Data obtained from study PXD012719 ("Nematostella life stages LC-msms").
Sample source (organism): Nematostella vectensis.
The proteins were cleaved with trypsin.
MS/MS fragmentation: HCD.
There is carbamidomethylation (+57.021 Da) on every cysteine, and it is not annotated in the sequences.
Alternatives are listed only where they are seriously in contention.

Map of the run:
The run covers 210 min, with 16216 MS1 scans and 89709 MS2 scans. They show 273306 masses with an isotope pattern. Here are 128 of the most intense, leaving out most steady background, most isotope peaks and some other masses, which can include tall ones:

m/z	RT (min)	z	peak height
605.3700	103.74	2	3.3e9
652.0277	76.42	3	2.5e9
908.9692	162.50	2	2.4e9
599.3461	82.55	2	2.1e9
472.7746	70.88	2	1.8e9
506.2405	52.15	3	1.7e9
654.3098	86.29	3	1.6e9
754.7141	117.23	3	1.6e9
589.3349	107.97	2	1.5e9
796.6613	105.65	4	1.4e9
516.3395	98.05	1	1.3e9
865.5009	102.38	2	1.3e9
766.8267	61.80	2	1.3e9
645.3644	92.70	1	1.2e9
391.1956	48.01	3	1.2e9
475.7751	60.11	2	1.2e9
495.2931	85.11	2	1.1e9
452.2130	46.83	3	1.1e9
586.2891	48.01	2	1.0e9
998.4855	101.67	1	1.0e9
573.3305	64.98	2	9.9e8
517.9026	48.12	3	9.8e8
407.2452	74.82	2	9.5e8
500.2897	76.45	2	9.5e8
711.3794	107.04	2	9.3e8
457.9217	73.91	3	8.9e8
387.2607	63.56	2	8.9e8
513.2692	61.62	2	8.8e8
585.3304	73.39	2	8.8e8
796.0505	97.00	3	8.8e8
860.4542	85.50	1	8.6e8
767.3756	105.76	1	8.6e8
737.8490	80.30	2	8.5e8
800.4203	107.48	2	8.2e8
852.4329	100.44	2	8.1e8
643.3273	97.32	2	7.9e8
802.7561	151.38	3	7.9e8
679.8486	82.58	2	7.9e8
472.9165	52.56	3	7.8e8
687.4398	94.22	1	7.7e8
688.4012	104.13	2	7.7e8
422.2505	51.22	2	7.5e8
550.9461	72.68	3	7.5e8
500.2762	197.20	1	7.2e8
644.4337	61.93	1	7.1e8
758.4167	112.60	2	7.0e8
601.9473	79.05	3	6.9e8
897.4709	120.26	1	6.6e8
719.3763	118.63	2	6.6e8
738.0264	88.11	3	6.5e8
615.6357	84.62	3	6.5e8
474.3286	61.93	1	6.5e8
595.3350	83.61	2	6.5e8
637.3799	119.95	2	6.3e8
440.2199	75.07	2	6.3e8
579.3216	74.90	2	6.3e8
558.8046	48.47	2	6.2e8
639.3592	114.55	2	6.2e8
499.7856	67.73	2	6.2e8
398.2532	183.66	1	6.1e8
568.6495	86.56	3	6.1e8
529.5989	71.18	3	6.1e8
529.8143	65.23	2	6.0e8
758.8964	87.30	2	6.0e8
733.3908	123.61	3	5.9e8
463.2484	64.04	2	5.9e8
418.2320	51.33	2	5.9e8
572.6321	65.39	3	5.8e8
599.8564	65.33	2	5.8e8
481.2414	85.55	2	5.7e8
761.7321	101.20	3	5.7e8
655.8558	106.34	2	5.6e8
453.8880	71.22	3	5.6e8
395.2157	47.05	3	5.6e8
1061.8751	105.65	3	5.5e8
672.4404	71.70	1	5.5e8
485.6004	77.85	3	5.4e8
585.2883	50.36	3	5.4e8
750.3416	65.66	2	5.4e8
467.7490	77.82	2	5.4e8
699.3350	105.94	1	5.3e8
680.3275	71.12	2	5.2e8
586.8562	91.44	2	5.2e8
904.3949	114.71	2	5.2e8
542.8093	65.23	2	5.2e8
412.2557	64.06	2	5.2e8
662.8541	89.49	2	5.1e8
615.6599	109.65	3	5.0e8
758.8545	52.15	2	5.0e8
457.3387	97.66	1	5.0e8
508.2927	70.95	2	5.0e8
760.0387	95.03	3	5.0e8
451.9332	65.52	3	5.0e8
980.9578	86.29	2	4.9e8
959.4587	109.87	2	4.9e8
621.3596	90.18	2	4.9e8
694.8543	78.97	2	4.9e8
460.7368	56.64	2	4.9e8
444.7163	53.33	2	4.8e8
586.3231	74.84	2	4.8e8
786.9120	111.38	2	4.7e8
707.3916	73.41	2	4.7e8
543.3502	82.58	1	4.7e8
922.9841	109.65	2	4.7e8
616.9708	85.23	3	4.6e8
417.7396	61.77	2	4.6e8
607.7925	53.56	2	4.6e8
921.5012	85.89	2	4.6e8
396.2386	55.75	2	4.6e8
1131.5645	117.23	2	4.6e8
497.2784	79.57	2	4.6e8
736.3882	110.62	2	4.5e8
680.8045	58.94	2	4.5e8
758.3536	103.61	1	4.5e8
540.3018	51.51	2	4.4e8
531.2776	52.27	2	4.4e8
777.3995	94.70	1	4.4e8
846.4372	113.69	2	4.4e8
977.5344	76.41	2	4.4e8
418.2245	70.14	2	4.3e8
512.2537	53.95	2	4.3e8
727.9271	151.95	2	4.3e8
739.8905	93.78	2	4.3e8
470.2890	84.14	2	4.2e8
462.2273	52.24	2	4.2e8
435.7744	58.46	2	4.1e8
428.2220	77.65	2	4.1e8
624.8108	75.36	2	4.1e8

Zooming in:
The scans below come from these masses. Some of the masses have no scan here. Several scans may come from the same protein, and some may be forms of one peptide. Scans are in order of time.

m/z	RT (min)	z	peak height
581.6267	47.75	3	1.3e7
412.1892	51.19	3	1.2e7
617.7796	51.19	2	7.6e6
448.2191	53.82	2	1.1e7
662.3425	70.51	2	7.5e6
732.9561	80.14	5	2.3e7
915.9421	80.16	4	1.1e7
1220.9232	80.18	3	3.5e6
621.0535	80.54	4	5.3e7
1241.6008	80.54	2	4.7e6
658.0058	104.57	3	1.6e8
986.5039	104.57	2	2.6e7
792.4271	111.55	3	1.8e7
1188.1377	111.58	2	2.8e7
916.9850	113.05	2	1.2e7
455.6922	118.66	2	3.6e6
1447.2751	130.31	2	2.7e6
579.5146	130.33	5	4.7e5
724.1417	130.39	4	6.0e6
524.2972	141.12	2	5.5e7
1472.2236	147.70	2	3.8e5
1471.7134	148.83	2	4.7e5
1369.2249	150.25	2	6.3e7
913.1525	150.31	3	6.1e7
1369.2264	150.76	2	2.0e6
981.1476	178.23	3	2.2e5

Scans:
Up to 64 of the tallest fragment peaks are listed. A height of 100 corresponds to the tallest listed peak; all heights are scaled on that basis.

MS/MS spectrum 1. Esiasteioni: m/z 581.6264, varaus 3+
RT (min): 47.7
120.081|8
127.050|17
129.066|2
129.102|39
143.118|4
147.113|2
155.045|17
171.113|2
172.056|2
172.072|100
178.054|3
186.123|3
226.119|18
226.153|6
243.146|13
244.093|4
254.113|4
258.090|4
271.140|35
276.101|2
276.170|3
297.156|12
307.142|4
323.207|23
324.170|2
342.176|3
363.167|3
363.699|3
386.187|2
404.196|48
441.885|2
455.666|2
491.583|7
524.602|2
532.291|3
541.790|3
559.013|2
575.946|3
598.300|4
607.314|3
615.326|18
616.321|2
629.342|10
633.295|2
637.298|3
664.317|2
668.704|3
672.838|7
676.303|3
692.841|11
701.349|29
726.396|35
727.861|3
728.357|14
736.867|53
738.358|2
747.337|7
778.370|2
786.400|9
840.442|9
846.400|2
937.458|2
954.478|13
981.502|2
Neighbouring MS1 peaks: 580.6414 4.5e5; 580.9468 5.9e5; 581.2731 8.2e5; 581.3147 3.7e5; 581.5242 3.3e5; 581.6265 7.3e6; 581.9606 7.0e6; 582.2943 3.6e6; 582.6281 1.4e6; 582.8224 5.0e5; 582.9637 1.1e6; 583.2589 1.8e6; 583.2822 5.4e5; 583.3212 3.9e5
Ions assigned:
| m/z | ion |
|---|---|
| 147.113 | y1 |
| 307.142 | y2 |
| 404.196 | y3 |
| 532.291 | y4 |
| 629.342 | y5 |
| 726.396 | y6 |
| 363.699 | y6^2 |
| 840.442 | y7 |
| 954.478 | y8 |
| 541.790 | y9^2 |
| 615.326 | y10^2 |
| 672.838 | y11^2 |
| 701.349 | y12^2 |
| 736.867 | y13^2 |
| 491.583 | y13^3 |
| 786.400 | y14^2 |
| 524.602 | y14^3 |
| 172.072 | b2 |
| 271.140 | b3 |
| 342.176 | b4 |
| 129.102 | y1-H2O |
| 937.458 | y8-NH3 |
| 692.841 | y12-NH3^2 |
| 727.861 | y13-H2O^2 |
| 728.357 | y13-NH3^2 |
| 155.045 | b2-NH3 |
| 254.113 | b3-NH3 |
| 324.170 | b4-H2O |
| 386.187 | b8-H2O^2 |
| 243.146 | a3 |
| 575.946 | prec-NH3^3 |
| 129.066 | internal-AG |
| 143.118 | internal-VA-CO |
| 171.113 | internal-VA |
| 226.153 | internal-PK |
| 244.093 | internal-AGD |
| 258.090 | internal-PC |
| 276.170 | internal-FK |
| 323.207 | internal-PPK |
| 120.081 | F immonium |
ID: GNVAGDFKNNPPKPCK
Est. probability: 99%
Other candidates: none close

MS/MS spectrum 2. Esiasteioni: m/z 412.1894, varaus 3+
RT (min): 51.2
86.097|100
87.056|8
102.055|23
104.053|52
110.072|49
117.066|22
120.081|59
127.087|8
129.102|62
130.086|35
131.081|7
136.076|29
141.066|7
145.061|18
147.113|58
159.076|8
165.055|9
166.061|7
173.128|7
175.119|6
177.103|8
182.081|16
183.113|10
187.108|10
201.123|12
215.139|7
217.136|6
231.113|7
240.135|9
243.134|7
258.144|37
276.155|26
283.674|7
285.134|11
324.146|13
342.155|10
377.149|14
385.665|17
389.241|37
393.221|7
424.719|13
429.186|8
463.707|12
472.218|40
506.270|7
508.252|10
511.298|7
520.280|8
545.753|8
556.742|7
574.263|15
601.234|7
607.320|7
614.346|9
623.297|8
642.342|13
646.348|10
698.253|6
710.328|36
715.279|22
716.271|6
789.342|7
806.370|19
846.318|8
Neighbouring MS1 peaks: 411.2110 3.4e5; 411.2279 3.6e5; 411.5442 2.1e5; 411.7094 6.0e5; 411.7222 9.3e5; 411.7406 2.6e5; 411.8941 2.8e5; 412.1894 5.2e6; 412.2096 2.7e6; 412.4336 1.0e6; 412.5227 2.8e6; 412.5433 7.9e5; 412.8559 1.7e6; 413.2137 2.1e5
Ions assigned:
| m/z | ion |
|---|---|
| 147.113 | y1 |
| 276.155 | y2 |
| 389.241 | y3 |
| 520.280 | y4 |
| 806.370 | y7 |
| 472.218 | y8^2 |
| 545.753 | y9^2 |
| 574.263 | y10^2 |
| 145.061 | b2 |
| 429.186 | b4 |
| 601.234 | b6 |
| 715.279 | b7 |
| 846.318 | b8 |
| 129.102 | y1-H2O |
| 130.086 | y1-NH3 |
| 258.144 | y2-H2O |
| 789.342 | y7-NH3 |
| 463.707 | y8-NH3^2 |
| 698.253 | b7-NH3 |
| 117.066 | a2 |
| 215.139 | internal-LE-CO |
| 243.134 | internal-LE |
| 285.134 | internal-FH |
| 342.155 | internal-GFH |
| 86.097 | L/I immonium |
| 87.056 | N immonium |
| 102.055 | E immonium |
| 104.053 | M immonium |
| 110.072 | H immonium |
| 120.081 | F immonium |
ID: SGFHGDNMLEK
Est. probability: 99%
Other candidates: none close

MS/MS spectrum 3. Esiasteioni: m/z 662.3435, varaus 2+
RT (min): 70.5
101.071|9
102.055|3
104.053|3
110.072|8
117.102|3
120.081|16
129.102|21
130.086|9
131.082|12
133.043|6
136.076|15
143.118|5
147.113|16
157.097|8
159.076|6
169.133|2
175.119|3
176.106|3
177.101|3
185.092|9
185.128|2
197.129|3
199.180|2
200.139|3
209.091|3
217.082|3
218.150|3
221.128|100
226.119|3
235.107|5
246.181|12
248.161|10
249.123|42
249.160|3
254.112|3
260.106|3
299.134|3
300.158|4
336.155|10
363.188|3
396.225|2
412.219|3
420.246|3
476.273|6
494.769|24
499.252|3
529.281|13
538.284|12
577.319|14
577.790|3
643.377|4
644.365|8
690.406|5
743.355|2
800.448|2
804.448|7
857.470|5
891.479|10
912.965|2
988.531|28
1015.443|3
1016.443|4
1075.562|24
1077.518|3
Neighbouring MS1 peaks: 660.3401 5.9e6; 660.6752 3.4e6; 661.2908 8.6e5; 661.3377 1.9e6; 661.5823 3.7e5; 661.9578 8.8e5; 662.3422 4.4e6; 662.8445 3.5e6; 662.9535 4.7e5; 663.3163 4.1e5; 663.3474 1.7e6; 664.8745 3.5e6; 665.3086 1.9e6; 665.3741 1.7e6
Ions assigned:
| m/z | ion |
|---|---|
| 147.113 | y1 |
| 246.181 | y2 |
| 476.273 | y4 |
| 577.319 | y5 |
| 690.406 | y6 |
| 804.448 | y7 |
| 891.479 | y8 |
| 988.531 | y9 |
| 494.769 | y9^2 |
| 1075.562 | y10 |
| 538.284 | y10^2 |
| 249.123 | b2 |
| 336.155 | b3 |
| 129.102 | y1-H2O |
| 130.086 | y1-NH3 |
| 529.281 | y10-H2O^2 |
| 221.128 | a2 |
| 157.097 | internal-SP-CO |
| 185.092 | internal-SP |
| 235.107 | internal-FS |
| 299.134 | internal-PSN |
| 412.219 | internal-PSNI |
| 102.055 | E immonium |
| 120.081 | F immonium |
ID: TFSPSNITTEVK
Est. probability: 99%
Other candidates: none close

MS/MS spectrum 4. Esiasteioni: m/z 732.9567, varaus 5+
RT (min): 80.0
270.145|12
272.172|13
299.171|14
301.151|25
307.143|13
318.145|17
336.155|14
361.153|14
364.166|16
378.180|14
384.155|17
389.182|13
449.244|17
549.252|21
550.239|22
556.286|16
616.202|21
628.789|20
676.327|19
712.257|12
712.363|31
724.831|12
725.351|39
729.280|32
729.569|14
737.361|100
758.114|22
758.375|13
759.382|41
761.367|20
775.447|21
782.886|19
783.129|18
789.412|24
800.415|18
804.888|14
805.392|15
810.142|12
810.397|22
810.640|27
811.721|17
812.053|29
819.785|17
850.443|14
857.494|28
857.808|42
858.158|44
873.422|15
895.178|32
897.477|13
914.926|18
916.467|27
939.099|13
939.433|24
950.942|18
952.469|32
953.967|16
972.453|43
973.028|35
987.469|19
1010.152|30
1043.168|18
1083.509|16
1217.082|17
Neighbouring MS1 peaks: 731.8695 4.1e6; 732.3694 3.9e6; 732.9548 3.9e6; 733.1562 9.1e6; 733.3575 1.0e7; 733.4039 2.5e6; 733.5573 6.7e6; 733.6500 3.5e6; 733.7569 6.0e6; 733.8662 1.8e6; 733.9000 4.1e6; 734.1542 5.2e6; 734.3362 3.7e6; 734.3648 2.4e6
Ions assigned:
| m/z | ion |
|---|---|
| 307.143 | y2 |
| 378.180 | y3 |
| 800.415 | y7 |
| 549.252 | y9^2 |
| 761.367 | y13^2 |
| 804.888 | y14^2 |
| 914.926 | y16^2 |
| 1217.082 | y22^2 |
| 811.721 | y22^3 |
| 939.099 | y25^3 |
| 336.155 | b3 |
| 361.153 | y3-NH3 |
| 318.145 | b3-H2O |
| 389.182 | b4-H2O |
| 805.392 | y14^2 13C |
| 812.053 | y22^3 13C |
| 939.433 | y25^3 13C |
ID: SFTAQVIVMNHPGEIHAGYSPVLDCHTAHIACK
Est. probability: 90%
Other candidates: none close

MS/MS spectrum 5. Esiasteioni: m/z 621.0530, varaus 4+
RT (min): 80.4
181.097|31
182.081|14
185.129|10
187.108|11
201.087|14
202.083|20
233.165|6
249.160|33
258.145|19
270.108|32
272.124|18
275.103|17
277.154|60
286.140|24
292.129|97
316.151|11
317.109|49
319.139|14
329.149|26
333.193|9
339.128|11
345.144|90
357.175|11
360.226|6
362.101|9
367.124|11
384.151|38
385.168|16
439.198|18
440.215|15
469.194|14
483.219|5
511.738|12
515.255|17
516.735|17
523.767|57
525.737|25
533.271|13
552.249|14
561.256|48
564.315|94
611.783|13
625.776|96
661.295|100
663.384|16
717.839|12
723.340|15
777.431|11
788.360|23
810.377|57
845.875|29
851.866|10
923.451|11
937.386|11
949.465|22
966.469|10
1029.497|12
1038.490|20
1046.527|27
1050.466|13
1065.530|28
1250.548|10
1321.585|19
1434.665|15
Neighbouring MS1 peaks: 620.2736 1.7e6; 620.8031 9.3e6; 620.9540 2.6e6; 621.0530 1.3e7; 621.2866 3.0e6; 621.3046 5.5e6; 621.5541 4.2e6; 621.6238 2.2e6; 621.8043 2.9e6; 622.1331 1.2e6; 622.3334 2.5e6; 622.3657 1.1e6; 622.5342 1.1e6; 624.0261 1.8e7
Ions assigned:
| m/z | ion |
|---|---|
| 360.226 | y3 |
| 564.315 | y5 |
| 663.384 | y6 |
| 777.431 | y7 |
| 1046.527 | y10 |
| 523.767 | y10^2 |
| 187.108 | b2 |
| 316.151 | b3 |
| 937.386 | b8 |
| 469.194 | b8^2 |
| 1050.466 | b9 |
| 525.737 | b9^2 |
| 561.256 | b10^2 |
| 1250.548 | b11 |
| 625.776 | b11^2 |
| 1321.585 | b12 |
| 661.295 | b12^2 |
| 1434.665 | b13 |
| 717.839 | b13^2 |
| 1029.497 | y10-NH3 |
| 515.255 | y10-NH3^2 |
| 516.735 | b9-H2O^2 |
| 552.249 | b10-H2O^2 |
| 185.129 | internal-LA |
| 201.087 | internal-AE |
| 270.108 | internal-PGD |
| 272.124 | internal-AEA |
| 319.139 | internal-GFN |
| 329.149 | internal-DNV |
| 384.151 | internal-PGDN |
| 483.219 | internal-PGDNV |
ID: SVEMHHESLAEALPGDNVGFNVK with an M+1 precursor
Est. probability: 99%
Other candidates: none close

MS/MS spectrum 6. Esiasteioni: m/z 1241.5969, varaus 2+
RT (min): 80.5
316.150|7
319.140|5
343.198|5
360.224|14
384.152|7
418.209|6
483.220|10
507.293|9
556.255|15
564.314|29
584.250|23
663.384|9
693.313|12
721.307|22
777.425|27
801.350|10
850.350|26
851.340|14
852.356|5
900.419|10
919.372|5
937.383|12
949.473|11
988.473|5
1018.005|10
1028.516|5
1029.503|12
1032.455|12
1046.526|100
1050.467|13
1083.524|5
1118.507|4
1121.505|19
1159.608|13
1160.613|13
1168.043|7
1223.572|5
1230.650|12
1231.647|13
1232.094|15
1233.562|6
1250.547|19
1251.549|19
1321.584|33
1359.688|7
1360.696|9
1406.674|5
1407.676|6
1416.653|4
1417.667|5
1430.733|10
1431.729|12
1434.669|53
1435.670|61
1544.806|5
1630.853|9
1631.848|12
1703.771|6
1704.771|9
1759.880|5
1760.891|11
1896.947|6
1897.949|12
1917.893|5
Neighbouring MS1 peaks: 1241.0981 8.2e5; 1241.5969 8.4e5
Ions assigned:
| m/z | ion |
|---|---|
| 360.224 | y3 |
| 507.293 | y4 |
| 564.314 | y5 |
| 663.384 | y6 |
| 777.425 | y7 |
| 949.473 | y9 |
| 1046.526 | y10 |
| 1159.608 | y11 |
| 1230.650 | y12 |
| 1359.688 | y13 |
| 1430.733 | y14 |
| 1630.853 | y16 |
| 1759.880 | y17 |
| 1896.947 | y18 |
| 316.150 | b3 |
| 584.250 | b5 |
| 721.307 | b6 |
| 850.350 | b7 |
| 937.383 | b8 |
| 1050.467 | b9 |
| 1121.505 | b10 |
| 1250.547 | b11 |
| 1321.584 | b12 |
| 1434.669 | b13 |
| 1703.771 | b16 |
| 343.198 | y3-NH3 |
| 1028.516 | y10-H2O |
| 1029.503 | y10-NH3 |
| 919.372 | b8-H2O |
| 1032.455 | b9-H2O |
| 1416.653 | b13-H2O |
| 556.255 | a5 |
| 693.313 | a6 |
| 1406.674 | a13 |
| 1232.094 | prec-NH3^2 |
| 319.140 | internal-GFN |
| 384.152 | internal-PGDN |
| 418.209 | internal-NVGF |
| 483.220 | internal-PGDNV |
| 1160.613 | y11 13C |
| 1231.647 | y12 13C |
| 1251.549 | b11 13C |
| 1360.696 | y13 13C |
| 1407.676 | a13 13C |
| 1417.667 | b13-H2O 13C |
| 1431.729 | y14 13C |
| 1435.670 | b13 13C |
| 1631.848 | y16 13C |
| 1704.771 | b16 13C |
| 1760.891 | y17 13C |
| 1897.949 | y18 13C |
ID: SVEMHHESLAEALPGDNVGFNVK with an M+2 precursor
Est. probability: 99%
Other candidates: none close

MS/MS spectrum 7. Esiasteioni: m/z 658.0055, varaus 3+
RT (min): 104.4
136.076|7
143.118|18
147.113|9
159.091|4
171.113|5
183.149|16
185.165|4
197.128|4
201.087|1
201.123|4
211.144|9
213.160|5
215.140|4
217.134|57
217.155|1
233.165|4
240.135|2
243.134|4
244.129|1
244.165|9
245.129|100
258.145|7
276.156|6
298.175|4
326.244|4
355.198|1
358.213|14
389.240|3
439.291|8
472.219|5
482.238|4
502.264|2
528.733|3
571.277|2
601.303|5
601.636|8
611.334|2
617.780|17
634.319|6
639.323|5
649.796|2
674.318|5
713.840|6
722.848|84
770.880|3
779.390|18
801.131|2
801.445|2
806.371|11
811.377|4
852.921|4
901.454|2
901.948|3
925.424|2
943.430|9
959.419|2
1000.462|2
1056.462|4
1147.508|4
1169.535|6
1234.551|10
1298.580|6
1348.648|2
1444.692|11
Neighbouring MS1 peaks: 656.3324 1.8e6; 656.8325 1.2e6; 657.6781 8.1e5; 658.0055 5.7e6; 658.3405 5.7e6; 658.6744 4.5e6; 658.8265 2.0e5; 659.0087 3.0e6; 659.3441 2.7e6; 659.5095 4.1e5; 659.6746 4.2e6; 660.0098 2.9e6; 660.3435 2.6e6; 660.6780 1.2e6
Compared with scan 2, the neutral mass is about 737.45 Da heavier. Recurring here: that scan's y1, y2, y3, y7 and y8^2.
Ions assigned:
| m/z | ion |
|---|---|
| 147.113 | y1 |
| 276.156 | y2 |
| 389.240 | y3 |
| 634.319 | y5 |
| 806.371 | y7 |
| 943.430 | y8 |
| 472.219 | y8^2 |
| 1234.551 | y11 |
| 617.780 | y11^2 |
| 674.318 | y12^2 |
| 1444.692 | y13 |
| 722.848 | y13^2 |
| 779.390 | y14^2 |
| 852.921 | y15^2 |
| 901.454 | y16^2 |
| 601.303 | y16^3 |
| 171.113 | b2 |
| 258.145 | y2-H2O |
| 502.264 | y4-H2O |
| 925.424 | y8-H2O |
| 713.840 | y13-H2O^2 |
| 770.880 | y14-NH3^2 |
| 143.118 | a2 |
| 183.149 | internal-IP-CO |
| 197.128 | internal-VP |
| 201.123 | internal-IS |
| 211.144 | internal-IP |
| 215.140 | internal-LE-CO |
| 217.134 | internal-PF-CO |
| 243.134 | internal-LE |
| 245.129 | internal-PF |
| 298.175 | internal-PIS |
| 355.198 | internal-PISG |
| 358.213 | internal-PFI |
| 639.323 | internal-PISGFH |
| 601.636 | y16^3 13C |
ID: AVPFIPISGFHGDNMLEK
Est. probability: 99%
Other candidates: none close

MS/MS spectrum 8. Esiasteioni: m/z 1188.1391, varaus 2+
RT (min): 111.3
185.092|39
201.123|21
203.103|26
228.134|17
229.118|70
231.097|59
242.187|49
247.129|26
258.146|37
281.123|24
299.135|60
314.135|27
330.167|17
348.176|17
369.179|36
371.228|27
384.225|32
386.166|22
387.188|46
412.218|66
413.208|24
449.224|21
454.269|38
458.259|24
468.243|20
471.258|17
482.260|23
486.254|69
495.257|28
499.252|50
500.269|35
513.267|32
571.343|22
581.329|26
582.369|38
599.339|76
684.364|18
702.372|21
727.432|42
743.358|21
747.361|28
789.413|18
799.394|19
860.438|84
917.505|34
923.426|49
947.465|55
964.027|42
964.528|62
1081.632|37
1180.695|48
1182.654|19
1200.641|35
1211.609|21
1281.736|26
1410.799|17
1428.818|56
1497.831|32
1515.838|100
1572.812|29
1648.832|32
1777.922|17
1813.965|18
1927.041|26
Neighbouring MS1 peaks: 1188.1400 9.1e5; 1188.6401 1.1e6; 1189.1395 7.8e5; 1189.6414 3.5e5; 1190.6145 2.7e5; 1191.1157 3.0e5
Ions assigned:
| m/z | ion |
|---|---|
| 247.129 | y2 |
| 348.176 | y3 |
| 449.224 | y4 |
| 860.438 | y8 |
| 947.465 | y9 |
| 1648.832 | y16 |
| 229.118 | b2 |
| 330.167 | b3 |
| 387.188 | b4 |
| 486.254 | b5 |
| 599.339 | b6 |
| 727.432 | b7 |
| 1081.632 | b11 |
| 1180.695 | b12 |
| 1281.736 | b13 |
| 1428.818 | b14 |
| 1515.838 | b15 |
| 1813.965 | b18 |
| 1927.041 | b19 |
| 964.027 | b19^2 |
| 369.179 | b4-H2O |
| 468.243 | b5-H2O |
| 581.329 | b6-H2O |
| 1410.799 | b14-H2O |
| 1497.831 | b15-H2O |
| 201.123 | a2 |
| 458.259 | a5 |
| 571.343 | a6 |
| 185.092 | internal-SP |
| 203.103 | internal-TT |
| 228.134 | internal-NI |
| 231.097 | internal-ET |
| 242.187 | internal-LK |
| 258.146 | internal-TGV |
| 281.123 | internal-PSN-H2O |
| 299.135 | internal-PSN |
| 371.228 | internal-TGVL |
| 384.225 | internal-KPGT |
| 386.166 | internal-SPSN |
| 412.218 | internal-PSNI |
| 454.269 | internal-PGTVV |
| 513.267 | internal-PSNIT |
| 964.528 | b19^2 13C |
ID: VETGVLKPGTVVTFSPSNITTEV
Est. probability: 99%
Other candidates: none close

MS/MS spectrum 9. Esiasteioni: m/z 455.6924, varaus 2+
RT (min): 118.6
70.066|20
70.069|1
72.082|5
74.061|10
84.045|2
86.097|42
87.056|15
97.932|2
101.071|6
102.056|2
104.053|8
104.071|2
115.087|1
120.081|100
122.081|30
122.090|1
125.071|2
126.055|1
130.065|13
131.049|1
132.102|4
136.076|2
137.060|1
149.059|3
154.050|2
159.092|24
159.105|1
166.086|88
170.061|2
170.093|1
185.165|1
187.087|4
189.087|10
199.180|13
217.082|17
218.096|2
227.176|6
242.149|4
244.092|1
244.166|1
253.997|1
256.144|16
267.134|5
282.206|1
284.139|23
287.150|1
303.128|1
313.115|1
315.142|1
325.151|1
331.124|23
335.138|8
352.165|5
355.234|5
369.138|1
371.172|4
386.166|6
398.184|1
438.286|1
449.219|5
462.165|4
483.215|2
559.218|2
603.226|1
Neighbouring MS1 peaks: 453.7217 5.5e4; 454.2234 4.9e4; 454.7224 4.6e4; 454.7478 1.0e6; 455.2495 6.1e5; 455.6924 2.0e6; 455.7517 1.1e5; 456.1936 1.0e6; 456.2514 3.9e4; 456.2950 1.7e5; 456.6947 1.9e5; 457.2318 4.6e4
Ions assigned:
| m/z | ion |
|---|---|
| 166.086 | y1 |
| 352.165 | y2 |
| 449.219 | y3 |
| 217.082 | b2 |
| 331.124 | b3 |
| 462.165 | b4 |
| 559.218 | b5 |
| 313.115 | b3-H2O |
| 189.087 | a2 |
| 303.128 | a3 |
| 244.092 | internal-EN |
| 256.144 | internal-PW-CO |
| 284.139 | internal-PW |
| 70.066 | P immonium |
| 84.045 | E-H2O immonium |
| 87.056 | N immonium |
| 102.056 | E immonium |
| 104.053 | M immonium |
| 120.081 | F immonium |
| 159.092 | W immonium |
ID: SENMPWF
Est. probability: 95%
Other candidates: none close

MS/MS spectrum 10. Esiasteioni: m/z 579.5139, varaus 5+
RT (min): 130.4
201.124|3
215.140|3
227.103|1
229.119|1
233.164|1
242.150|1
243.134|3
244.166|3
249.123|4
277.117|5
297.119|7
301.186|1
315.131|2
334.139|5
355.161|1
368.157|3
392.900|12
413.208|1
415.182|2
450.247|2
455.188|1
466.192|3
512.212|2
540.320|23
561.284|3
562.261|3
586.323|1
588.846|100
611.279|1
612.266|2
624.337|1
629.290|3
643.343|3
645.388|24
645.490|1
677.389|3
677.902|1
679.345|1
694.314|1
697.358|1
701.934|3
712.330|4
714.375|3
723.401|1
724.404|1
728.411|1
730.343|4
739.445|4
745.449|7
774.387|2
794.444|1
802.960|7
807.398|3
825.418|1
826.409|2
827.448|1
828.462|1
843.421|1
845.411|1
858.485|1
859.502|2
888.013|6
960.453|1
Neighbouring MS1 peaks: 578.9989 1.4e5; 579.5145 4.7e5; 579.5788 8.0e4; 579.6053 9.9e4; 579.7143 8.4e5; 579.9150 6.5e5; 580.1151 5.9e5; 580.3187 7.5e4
Ions assigned:
| m/z | ion |
|---|---|
| 739.445 | y7 |
| 540.320 | y10^2 |
| 588.846 | y11^2 |
| 392.900 | y11^3 |
| 645.388 | y12^2 |
| 701.934 | y13^2 |
| 745.449 | y14^2 |
| 802.960 | y15^2 |
| 859.502 | y16^2 |
| 888.013 | y17^2 |
| 315.131 | b3 |
| 629.290 | b7 |
| 730.343 | b8 |
| 843.421 | b9 |
| 794.444 | y15-NH3^2 |
| 297.119 | b3-H2O |
| 368.157 | b4-H2O |
| 455.188 | b5-H2O |
| 512.212 | b6-H2O |
| 611.279 | b7-H2O |
| 612.266 | b7-NH3 |
| 712.330 | b8-H2O |
| 825.418 | b9-H2O |
| 201.124 | internal-VT |
| 215.140 | internal-TL |
| 229.119 | internal-LD |
| 249.123 | internal-FE-CO |
| 277.117 | internal-FE |
| 334.139 | internal-FEG |
| 415.182 | internal-EGLD |
ID: EANASGVTLFEGLDSILPPSRPSGLPLR
Est. probability: 90%
Other candidates: none close

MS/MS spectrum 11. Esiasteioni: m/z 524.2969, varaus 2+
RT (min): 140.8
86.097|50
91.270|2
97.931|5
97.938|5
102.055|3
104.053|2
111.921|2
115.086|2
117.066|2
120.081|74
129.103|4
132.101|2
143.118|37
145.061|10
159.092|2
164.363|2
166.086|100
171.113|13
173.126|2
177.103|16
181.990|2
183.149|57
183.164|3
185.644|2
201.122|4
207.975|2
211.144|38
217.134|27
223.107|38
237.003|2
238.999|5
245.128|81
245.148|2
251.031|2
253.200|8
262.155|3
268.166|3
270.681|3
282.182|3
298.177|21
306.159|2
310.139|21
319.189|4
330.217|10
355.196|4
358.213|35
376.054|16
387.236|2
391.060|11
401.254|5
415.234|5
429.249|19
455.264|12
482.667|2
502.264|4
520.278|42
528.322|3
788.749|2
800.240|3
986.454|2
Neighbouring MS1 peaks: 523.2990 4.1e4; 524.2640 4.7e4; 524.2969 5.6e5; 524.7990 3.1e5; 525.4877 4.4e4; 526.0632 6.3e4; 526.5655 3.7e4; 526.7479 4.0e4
Relative to scan 7, this peptide measures about 924.42 Da lighter. The peaks in common include that scan's b2. Shifted by that mass: that scan's y11 to 310.139 (y3 here), y13 to 520.278 (y5 here).
Ions assigned:
| m/z | ion |
|---|---|
| 166.086 | y1 |
| 223.107 | y2 |
| 310.139 | y3 |
| 520.278 | y5 |
| 171.113 | b2 |
| 268.166 | b3 |
| 415.234 | b4 |
| 528.322 | b5 |
| 502.264 | y5-H2O |
| 143.118 | a2 |
| 387.236 | a4 |
| 117.066 | internal-SG-CO |
| 145.061 | internal-SG |
| 183.149 | internal-IP-CO |
| 201.122 | internal-IS |
| 211.144 | internal-IP |
| 217.134 | internal-PF-CO |
| 245.128 | internal-PF |
| 298.177 | internal-PIS |
| 355.196 | internal-PISG |
| 358.213 | internal-PFI |
| 455.264 | internal-PFIP |
| 86.097 | L/I immonium |
| 120.081 | F immonium |
ID: AVPFIPISGF
Est. probability: 99%
Other candidates: none close

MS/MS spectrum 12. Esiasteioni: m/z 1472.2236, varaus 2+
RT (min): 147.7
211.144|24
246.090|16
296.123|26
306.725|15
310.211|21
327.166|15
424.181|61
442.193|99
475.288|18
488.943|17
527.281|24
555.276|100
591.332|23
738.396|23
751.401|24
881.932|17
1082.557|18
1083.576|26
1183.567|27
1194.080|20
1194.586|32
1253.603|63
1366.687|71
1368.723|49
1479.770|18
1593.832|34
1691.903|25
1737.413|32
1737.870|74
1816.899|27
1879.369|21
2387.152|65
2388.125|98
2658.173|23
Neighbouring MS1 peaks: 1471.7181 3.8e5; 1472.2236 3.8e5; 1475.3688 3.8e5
Ions assigned:
| m/z | ion |
|---|---|
| 475.288 | y5 |
| 751.401 | y7 |
| 1253.603 | y13 |
| 1366.687 | y14 |
| 1479.770 | y15 |
| 246.090 | b2 |
ID: NMITGTSQADCAVLIIASGTGEFEAGISK with an M+2 precursor
Est. probability: 90%
Other candidates: none close

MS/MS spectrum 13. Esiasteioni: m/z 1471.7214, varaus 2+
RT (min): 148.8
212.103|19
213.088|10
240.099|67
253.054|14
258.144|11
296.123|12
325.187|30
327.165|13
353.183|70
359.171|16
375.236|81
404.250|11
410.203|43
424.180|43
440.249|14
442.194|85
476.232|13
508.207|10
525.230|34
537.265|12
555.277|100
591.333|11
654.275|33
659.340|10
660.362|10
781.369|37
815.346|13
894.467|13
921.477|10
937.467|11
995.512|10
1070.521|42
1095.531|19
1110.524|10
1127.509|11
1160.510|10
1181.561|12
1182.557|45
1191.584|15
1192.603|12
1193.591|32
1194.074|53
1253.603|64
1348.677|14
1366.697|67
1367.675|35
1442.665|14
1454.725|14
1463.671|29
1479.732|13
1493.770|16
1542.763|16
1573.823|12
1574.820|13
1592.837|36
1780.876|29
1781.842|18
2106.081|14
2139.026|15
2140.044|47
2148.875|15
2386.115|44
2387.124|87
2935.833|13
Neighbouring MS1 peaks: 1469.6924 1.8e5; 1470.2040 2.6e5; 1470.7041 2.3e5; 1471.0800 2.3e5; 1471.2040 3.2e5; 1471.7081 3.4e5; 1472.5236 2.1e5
Ions assigned:
| m/z | ion |
|---|---|
| 404.250 | y4 |
| 937.467 | y9 |
| 1095.531 | y11 |
| 1182.557 | y12 |
| 1253.603 | y13 |
| 1366.697 | y14 |
| 1592.837 | y16 |
| 1348.677 | y27^2 |
| 359.171 | b3 |
| 1574.820 | y16-H2O |
ID: NMITGTSQADCAVLIIASGTGEFEAGISK with an M+1 precursor
Est. probability: 90%
Other candidates: none close

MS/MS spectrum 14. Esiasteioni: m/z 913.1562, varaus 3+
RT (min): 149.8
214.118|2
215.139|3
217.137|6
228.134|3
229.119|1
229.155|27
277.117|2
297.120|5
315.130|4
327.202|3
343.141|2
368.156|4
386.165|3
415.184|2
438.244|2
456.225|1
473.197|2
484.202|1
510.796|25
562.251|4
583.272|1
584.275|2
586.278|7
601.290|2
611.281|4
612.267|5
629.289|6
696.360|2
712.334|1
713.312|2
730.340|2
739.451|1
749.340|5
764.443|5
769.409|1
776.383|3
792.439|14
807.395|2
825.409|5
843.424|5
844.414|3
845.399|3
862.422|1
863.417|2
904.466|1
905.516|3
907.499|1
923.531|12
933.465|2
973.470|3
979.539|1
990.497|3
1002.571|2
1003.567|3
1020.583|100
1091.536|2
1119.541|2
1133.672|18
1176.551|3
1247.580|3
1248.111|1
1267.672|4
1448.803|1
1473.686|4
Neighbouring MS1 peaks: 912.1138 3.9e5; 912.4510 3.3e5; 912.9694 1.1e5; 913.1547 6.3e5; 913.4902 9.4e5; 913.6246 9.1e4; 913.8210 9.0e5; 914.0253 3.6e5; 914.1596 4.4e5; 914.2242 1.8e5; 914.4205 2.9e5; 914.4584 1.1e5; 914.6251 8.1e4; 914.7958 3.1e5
Compared with scan 10, this peptide measures about 156.09 Da lighter. Recurring here: scan 10's b3, b7, b8 and b9. Moved by the same mass, divided by the ion's charge: scan 10's y11^2 to 510.796 (y10^2 here).
Ions assigned:
| m/z | ion |
|---|---|
| 229.155 | y2 |
| 739.451 | y7 |
| 923.531 | y9 |
| 1020.583 | y10 |
| 510.796 | y10^2 |
| 1133.672 | y11 |
| 1448.803 | y14 |
| 315.130 | b3 |
| 386.165 | b4 |
| 473.197 | b5 |
| 629.289 | b7 |
| 730.340 | b8 |
| 843.424 | b9 |
| 990.497 | b10 |
| 1119.541 | b11 |
| 1176.551 | b12 |
| 905.516 | y9-H2O |
| 1002.571 | y10-H2O |
| 1003.567 | y10-NH3 |
| 297.120 | b3-H2O |
| 368.156 | b4-H2O |
| 611.281 | b7-H2O |
| 612.267 | b7-NH3 |
| 712.334 | b8-H2O |
| 713.312 | b8-NH3 |
| 825.409 | b9-H2O |
| 973.470 | b10-NH3 |
| 1473.686 | b15-H2O |
| 601.290 | a7 |
| 1091.536 | a11 |
| 215.139 | internal-TL |
| 229.119 | internal-LD |
| 277.117 | internal-FE |
| 415.184 | internal-EGLD |
| 438.244 | internal-PPSR |
ID: EANASGVTLFEGLDSILPPSRPSGLPL
Est. probability: 99%
Other candidates: none close

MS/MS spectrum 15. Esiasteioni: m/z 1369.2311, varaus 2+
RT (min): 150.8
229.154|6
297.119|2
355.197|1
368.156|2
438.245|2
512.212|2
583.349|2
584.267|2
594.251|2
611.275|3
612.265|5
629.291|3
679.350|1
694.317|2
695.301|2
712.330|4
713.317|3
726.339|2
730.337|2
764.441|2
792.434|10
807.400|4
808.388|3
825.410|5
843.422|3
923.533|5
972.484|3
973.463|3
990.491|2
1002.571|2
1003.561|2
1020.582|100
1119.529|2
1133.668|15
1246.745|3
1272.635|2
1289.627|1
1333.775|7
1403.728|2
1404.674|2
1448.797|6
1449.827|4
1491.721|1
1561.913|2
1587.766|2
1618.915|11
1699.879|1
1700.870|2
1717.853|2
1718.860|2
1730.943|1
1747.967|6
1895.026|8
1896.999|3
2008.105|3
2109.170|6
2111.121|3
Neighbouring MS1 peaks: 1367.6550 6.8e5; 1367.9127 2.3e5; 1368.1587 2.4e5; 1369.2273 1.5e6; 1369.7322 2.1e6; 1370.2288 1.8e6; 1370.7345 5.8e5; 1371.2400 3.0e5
The same neutral mass as scan 14, in a different charge state. Recurring here: scan 14's b9, b10, b11, y2, y9, y10, y11 and y14.
Ions assigned:
| m/z | ion |
|---|---|
| 229.154 | y2 |
| 583.349 | y6 |
| 923.533 | y9 |
| 1020.582 | y10 |
| 1133.668 | y11 |
| 1246.745 | y12 |
| 1333.775 | y13 |
| 1448.797 | y14 |
| 1561.913 | y15 |
| 1618.915 | y16 |
| 1747.967 | y17 |
| 1895.026 | y18 |
| 2008.105 | y19 |
| 2109.170 | y20 |
| 629.291 | b7 |
| 730.337 | b8 |
| 843.422 | b9 |
| 990.491 | b10 |
| 1119.529 | b11 |
| 1289.627 | b13 |
| 1404.674 | b14 |
| 1491.721 | b15 |
| 1717.853 | b17 |
| 1002.571 | y10-H2O |
| 1003.561 | y10-NH3 |
| 1730.943 | y17-NH3 |
| 297.119 | b3-H2O |
| 368.156 | b4-H2O |
| 512.212 | b6-H2O |
| 611.275 | b7-H2O |
| 612.265 | b7-NH3 |
| 712.330 | b8-H2O |
| 713.317 | b8-NH3 |
| 825.410 | b9-H2O |
| 972.484 | b10-H2O |
| 973.463 | b10-NH3 |
| 1587.766 | b16-NH3 |
| 1699.879 | b17-H2O |
| 355.197 | internal-PSGL |
| 438.245 | internal-PPSR |
| 1718.860 | b17 13C |
ID: EANASGVTLFEGLDSILPPSRPSGLPL
Est. probability: 99%
Other candidates: none close

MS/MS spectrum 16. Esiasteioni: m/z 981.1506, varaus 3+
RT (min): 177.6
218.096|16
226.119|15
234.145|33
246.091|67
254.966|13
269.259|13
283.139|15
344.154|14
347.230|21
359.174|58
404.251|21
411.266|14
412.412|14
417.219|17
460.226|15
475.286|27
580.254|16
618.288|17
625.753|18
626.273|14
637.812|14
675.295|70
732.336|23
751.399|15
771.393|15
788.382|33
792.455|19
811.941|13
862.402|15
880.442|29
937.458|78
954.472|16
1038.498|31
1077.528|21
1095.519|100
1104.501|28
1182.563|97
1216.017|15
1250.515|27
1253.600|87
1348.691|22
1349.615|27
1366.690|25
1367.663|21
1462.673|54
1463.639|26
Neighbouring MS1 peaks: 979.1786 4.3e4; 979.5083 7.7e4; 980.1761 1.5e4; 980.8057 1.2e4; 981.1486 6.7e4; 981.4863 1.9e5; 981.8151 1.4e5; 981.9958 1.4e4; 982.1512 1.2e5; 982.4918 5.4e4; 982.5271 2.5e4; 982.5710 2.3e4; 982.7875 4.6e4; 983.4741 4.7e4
Ions assigned:
| m/z | ion |
|---|---|
| 234.145 | y2 |
| 347.230 | y3 |
| 404.251 | y4 |
| 475.286 | y5 |
| 751.399 | y7 |
| 880.442 | y8 |
| 937.458 | y9 |
| 1038.498 | y10 |
| 1095.519 | y11 |
| 1182.563 | y12 |
| 1253.600 | y13 |
| 1366.690 | y14 |
| 1348.691 | y27^2 |
| 246.091 | b2 |
| 359.174 | b3 |
| 460.226 | b4 |
| 618.288 | b6 |
| 1250.515 | b12 |
| 1462.673 | b14 |
| 1077.528 | y11-H2O |
| 218.096 | a2 |
ID: NMITGTSQADCAVLIIASGTGEFEAGISK
Est. probability: 99%
Other candidates: none close

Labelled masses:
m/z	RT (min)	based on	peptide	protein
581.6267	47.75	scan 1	GNVAGDFKNNPPKPCK	Elongation factor 1-alpha (A7SSW8)
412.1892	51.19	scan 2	SGFHGDNMLEK	Elongation factor 1-alpha (A7SSW8)
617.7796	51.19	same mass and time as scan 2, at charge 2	SGFHGDNMLEK	Elongation factor 1-alpha (A7SSW8)
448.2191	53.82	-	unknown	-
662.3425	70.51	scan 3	TFSPSNITTEVK	Elongation factor 1-alpha (A7SSW8)
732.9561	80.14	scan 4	SFTAQVIVMNHPGEIHAGYSPVLDCHTAHIACK	Elongation factor 1-alpha (A7SSW8)
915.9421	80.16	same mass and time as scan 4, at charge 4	SFTAQVIVMNHPGEIHAGYSPVLDCHTAHIACK	Elongation factor 1-alpha (A7SSW8)
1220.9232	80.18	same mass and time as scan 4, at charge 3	SFTAQVIVMNHPGEIHAGYSPVLDCHTAHIACK	Elongation factor 1-alpha (A7SSW8)
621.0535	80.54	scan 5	SVEMHHESLAEALPGDNVGFNVK with an M+1 precursor	Elongation factor 1-alpha (A7SSW8)
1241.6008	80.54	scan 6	SVEMHHESLAEALPGDNVGFNVK with an M+2 precursor	Elongation factor 1-alpha (A7SSW8)
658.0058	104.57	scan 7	AVPFIPISGFHGDNMLEK	Elongation factor 1-alpha (A7SSW8)
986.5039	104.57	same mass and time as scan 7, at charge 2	AVPFIPISGFHGDNMLEK	Elongation factor 1-alpha (A7SSW8)
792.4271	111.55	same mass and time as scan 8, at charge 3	VETGVLKPGTVVTFSPSNITTEV	Elongation factor 1-alpha (A7SSW8)
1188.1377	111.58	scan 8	VETGVLKPGTVVTFSPSNITTEV	Elongation factor 1-alpha (A7SSW8)
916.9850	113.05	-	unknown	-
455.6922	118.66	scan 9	SENMPWF	Elongation factor 1-alpha (A7SSW8)
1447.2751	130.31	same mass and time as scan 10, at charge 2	EANASGVTLFEGLDSILPPSRPSGLPLR	Elongation factor 1-alpha (A7SSW8)
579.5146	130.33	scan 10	EANASGVTLFEGLDSILPPSRPSGLPLR	Elongation factor 1-alpha (A7SSW8)
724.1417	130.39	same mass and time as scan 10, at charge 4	EANASGVTLFEGLDSILPPSRPSGLPLR	Elongation factor 1-alpha (A7SSW8)
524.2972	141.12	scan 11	AVPFIPISGF	Elongation factor 1-alpha (A7SSW8)
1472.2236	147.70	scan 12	NMITGTSQADCAVLIIASGTGEFEAGISK with an M+2 precursor	Elongation factor 1-alpha (A7SSW8)
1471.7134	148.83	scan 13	NMITGTSQADCAVLIIASGTGEFEAGISK with an M+1 precursor	Elongation factor 1-alpha (A7SSW8)
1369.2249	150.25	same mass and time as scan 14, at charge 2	EANASGVTLFEGLDSILPPSRPSGLPL	Elongation factor 1-alpha (A7SSW8)
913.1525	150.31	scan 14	EANASGVTLFEGLDSILPPSRPSGLPL	Elongation factor 1-alpha (A7SSW8)
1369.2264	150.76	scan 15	EANASGVTLFEGLDSILPPSRPSGLPL	Elongation factor 1-alpha (A7SSW8)
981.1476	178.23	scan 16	NMITGTSQADCAVLIIASGTGEFEAGISK	Elongation factor 1-alpha (A7SSW8)

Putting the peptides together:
- Scans 1, 2, 3, 4, 5, 6, 7, 8, 9, 10, 11, 12, 13, 14, 15 and 16: 12 peptides of Elongation factor 1-alpha (NEMVEDRAFT_v1g247215, A7SSW8). These scans cover residues 101-129, 187-211, 226-253, 273-319 and 329-377 of its 472 residues.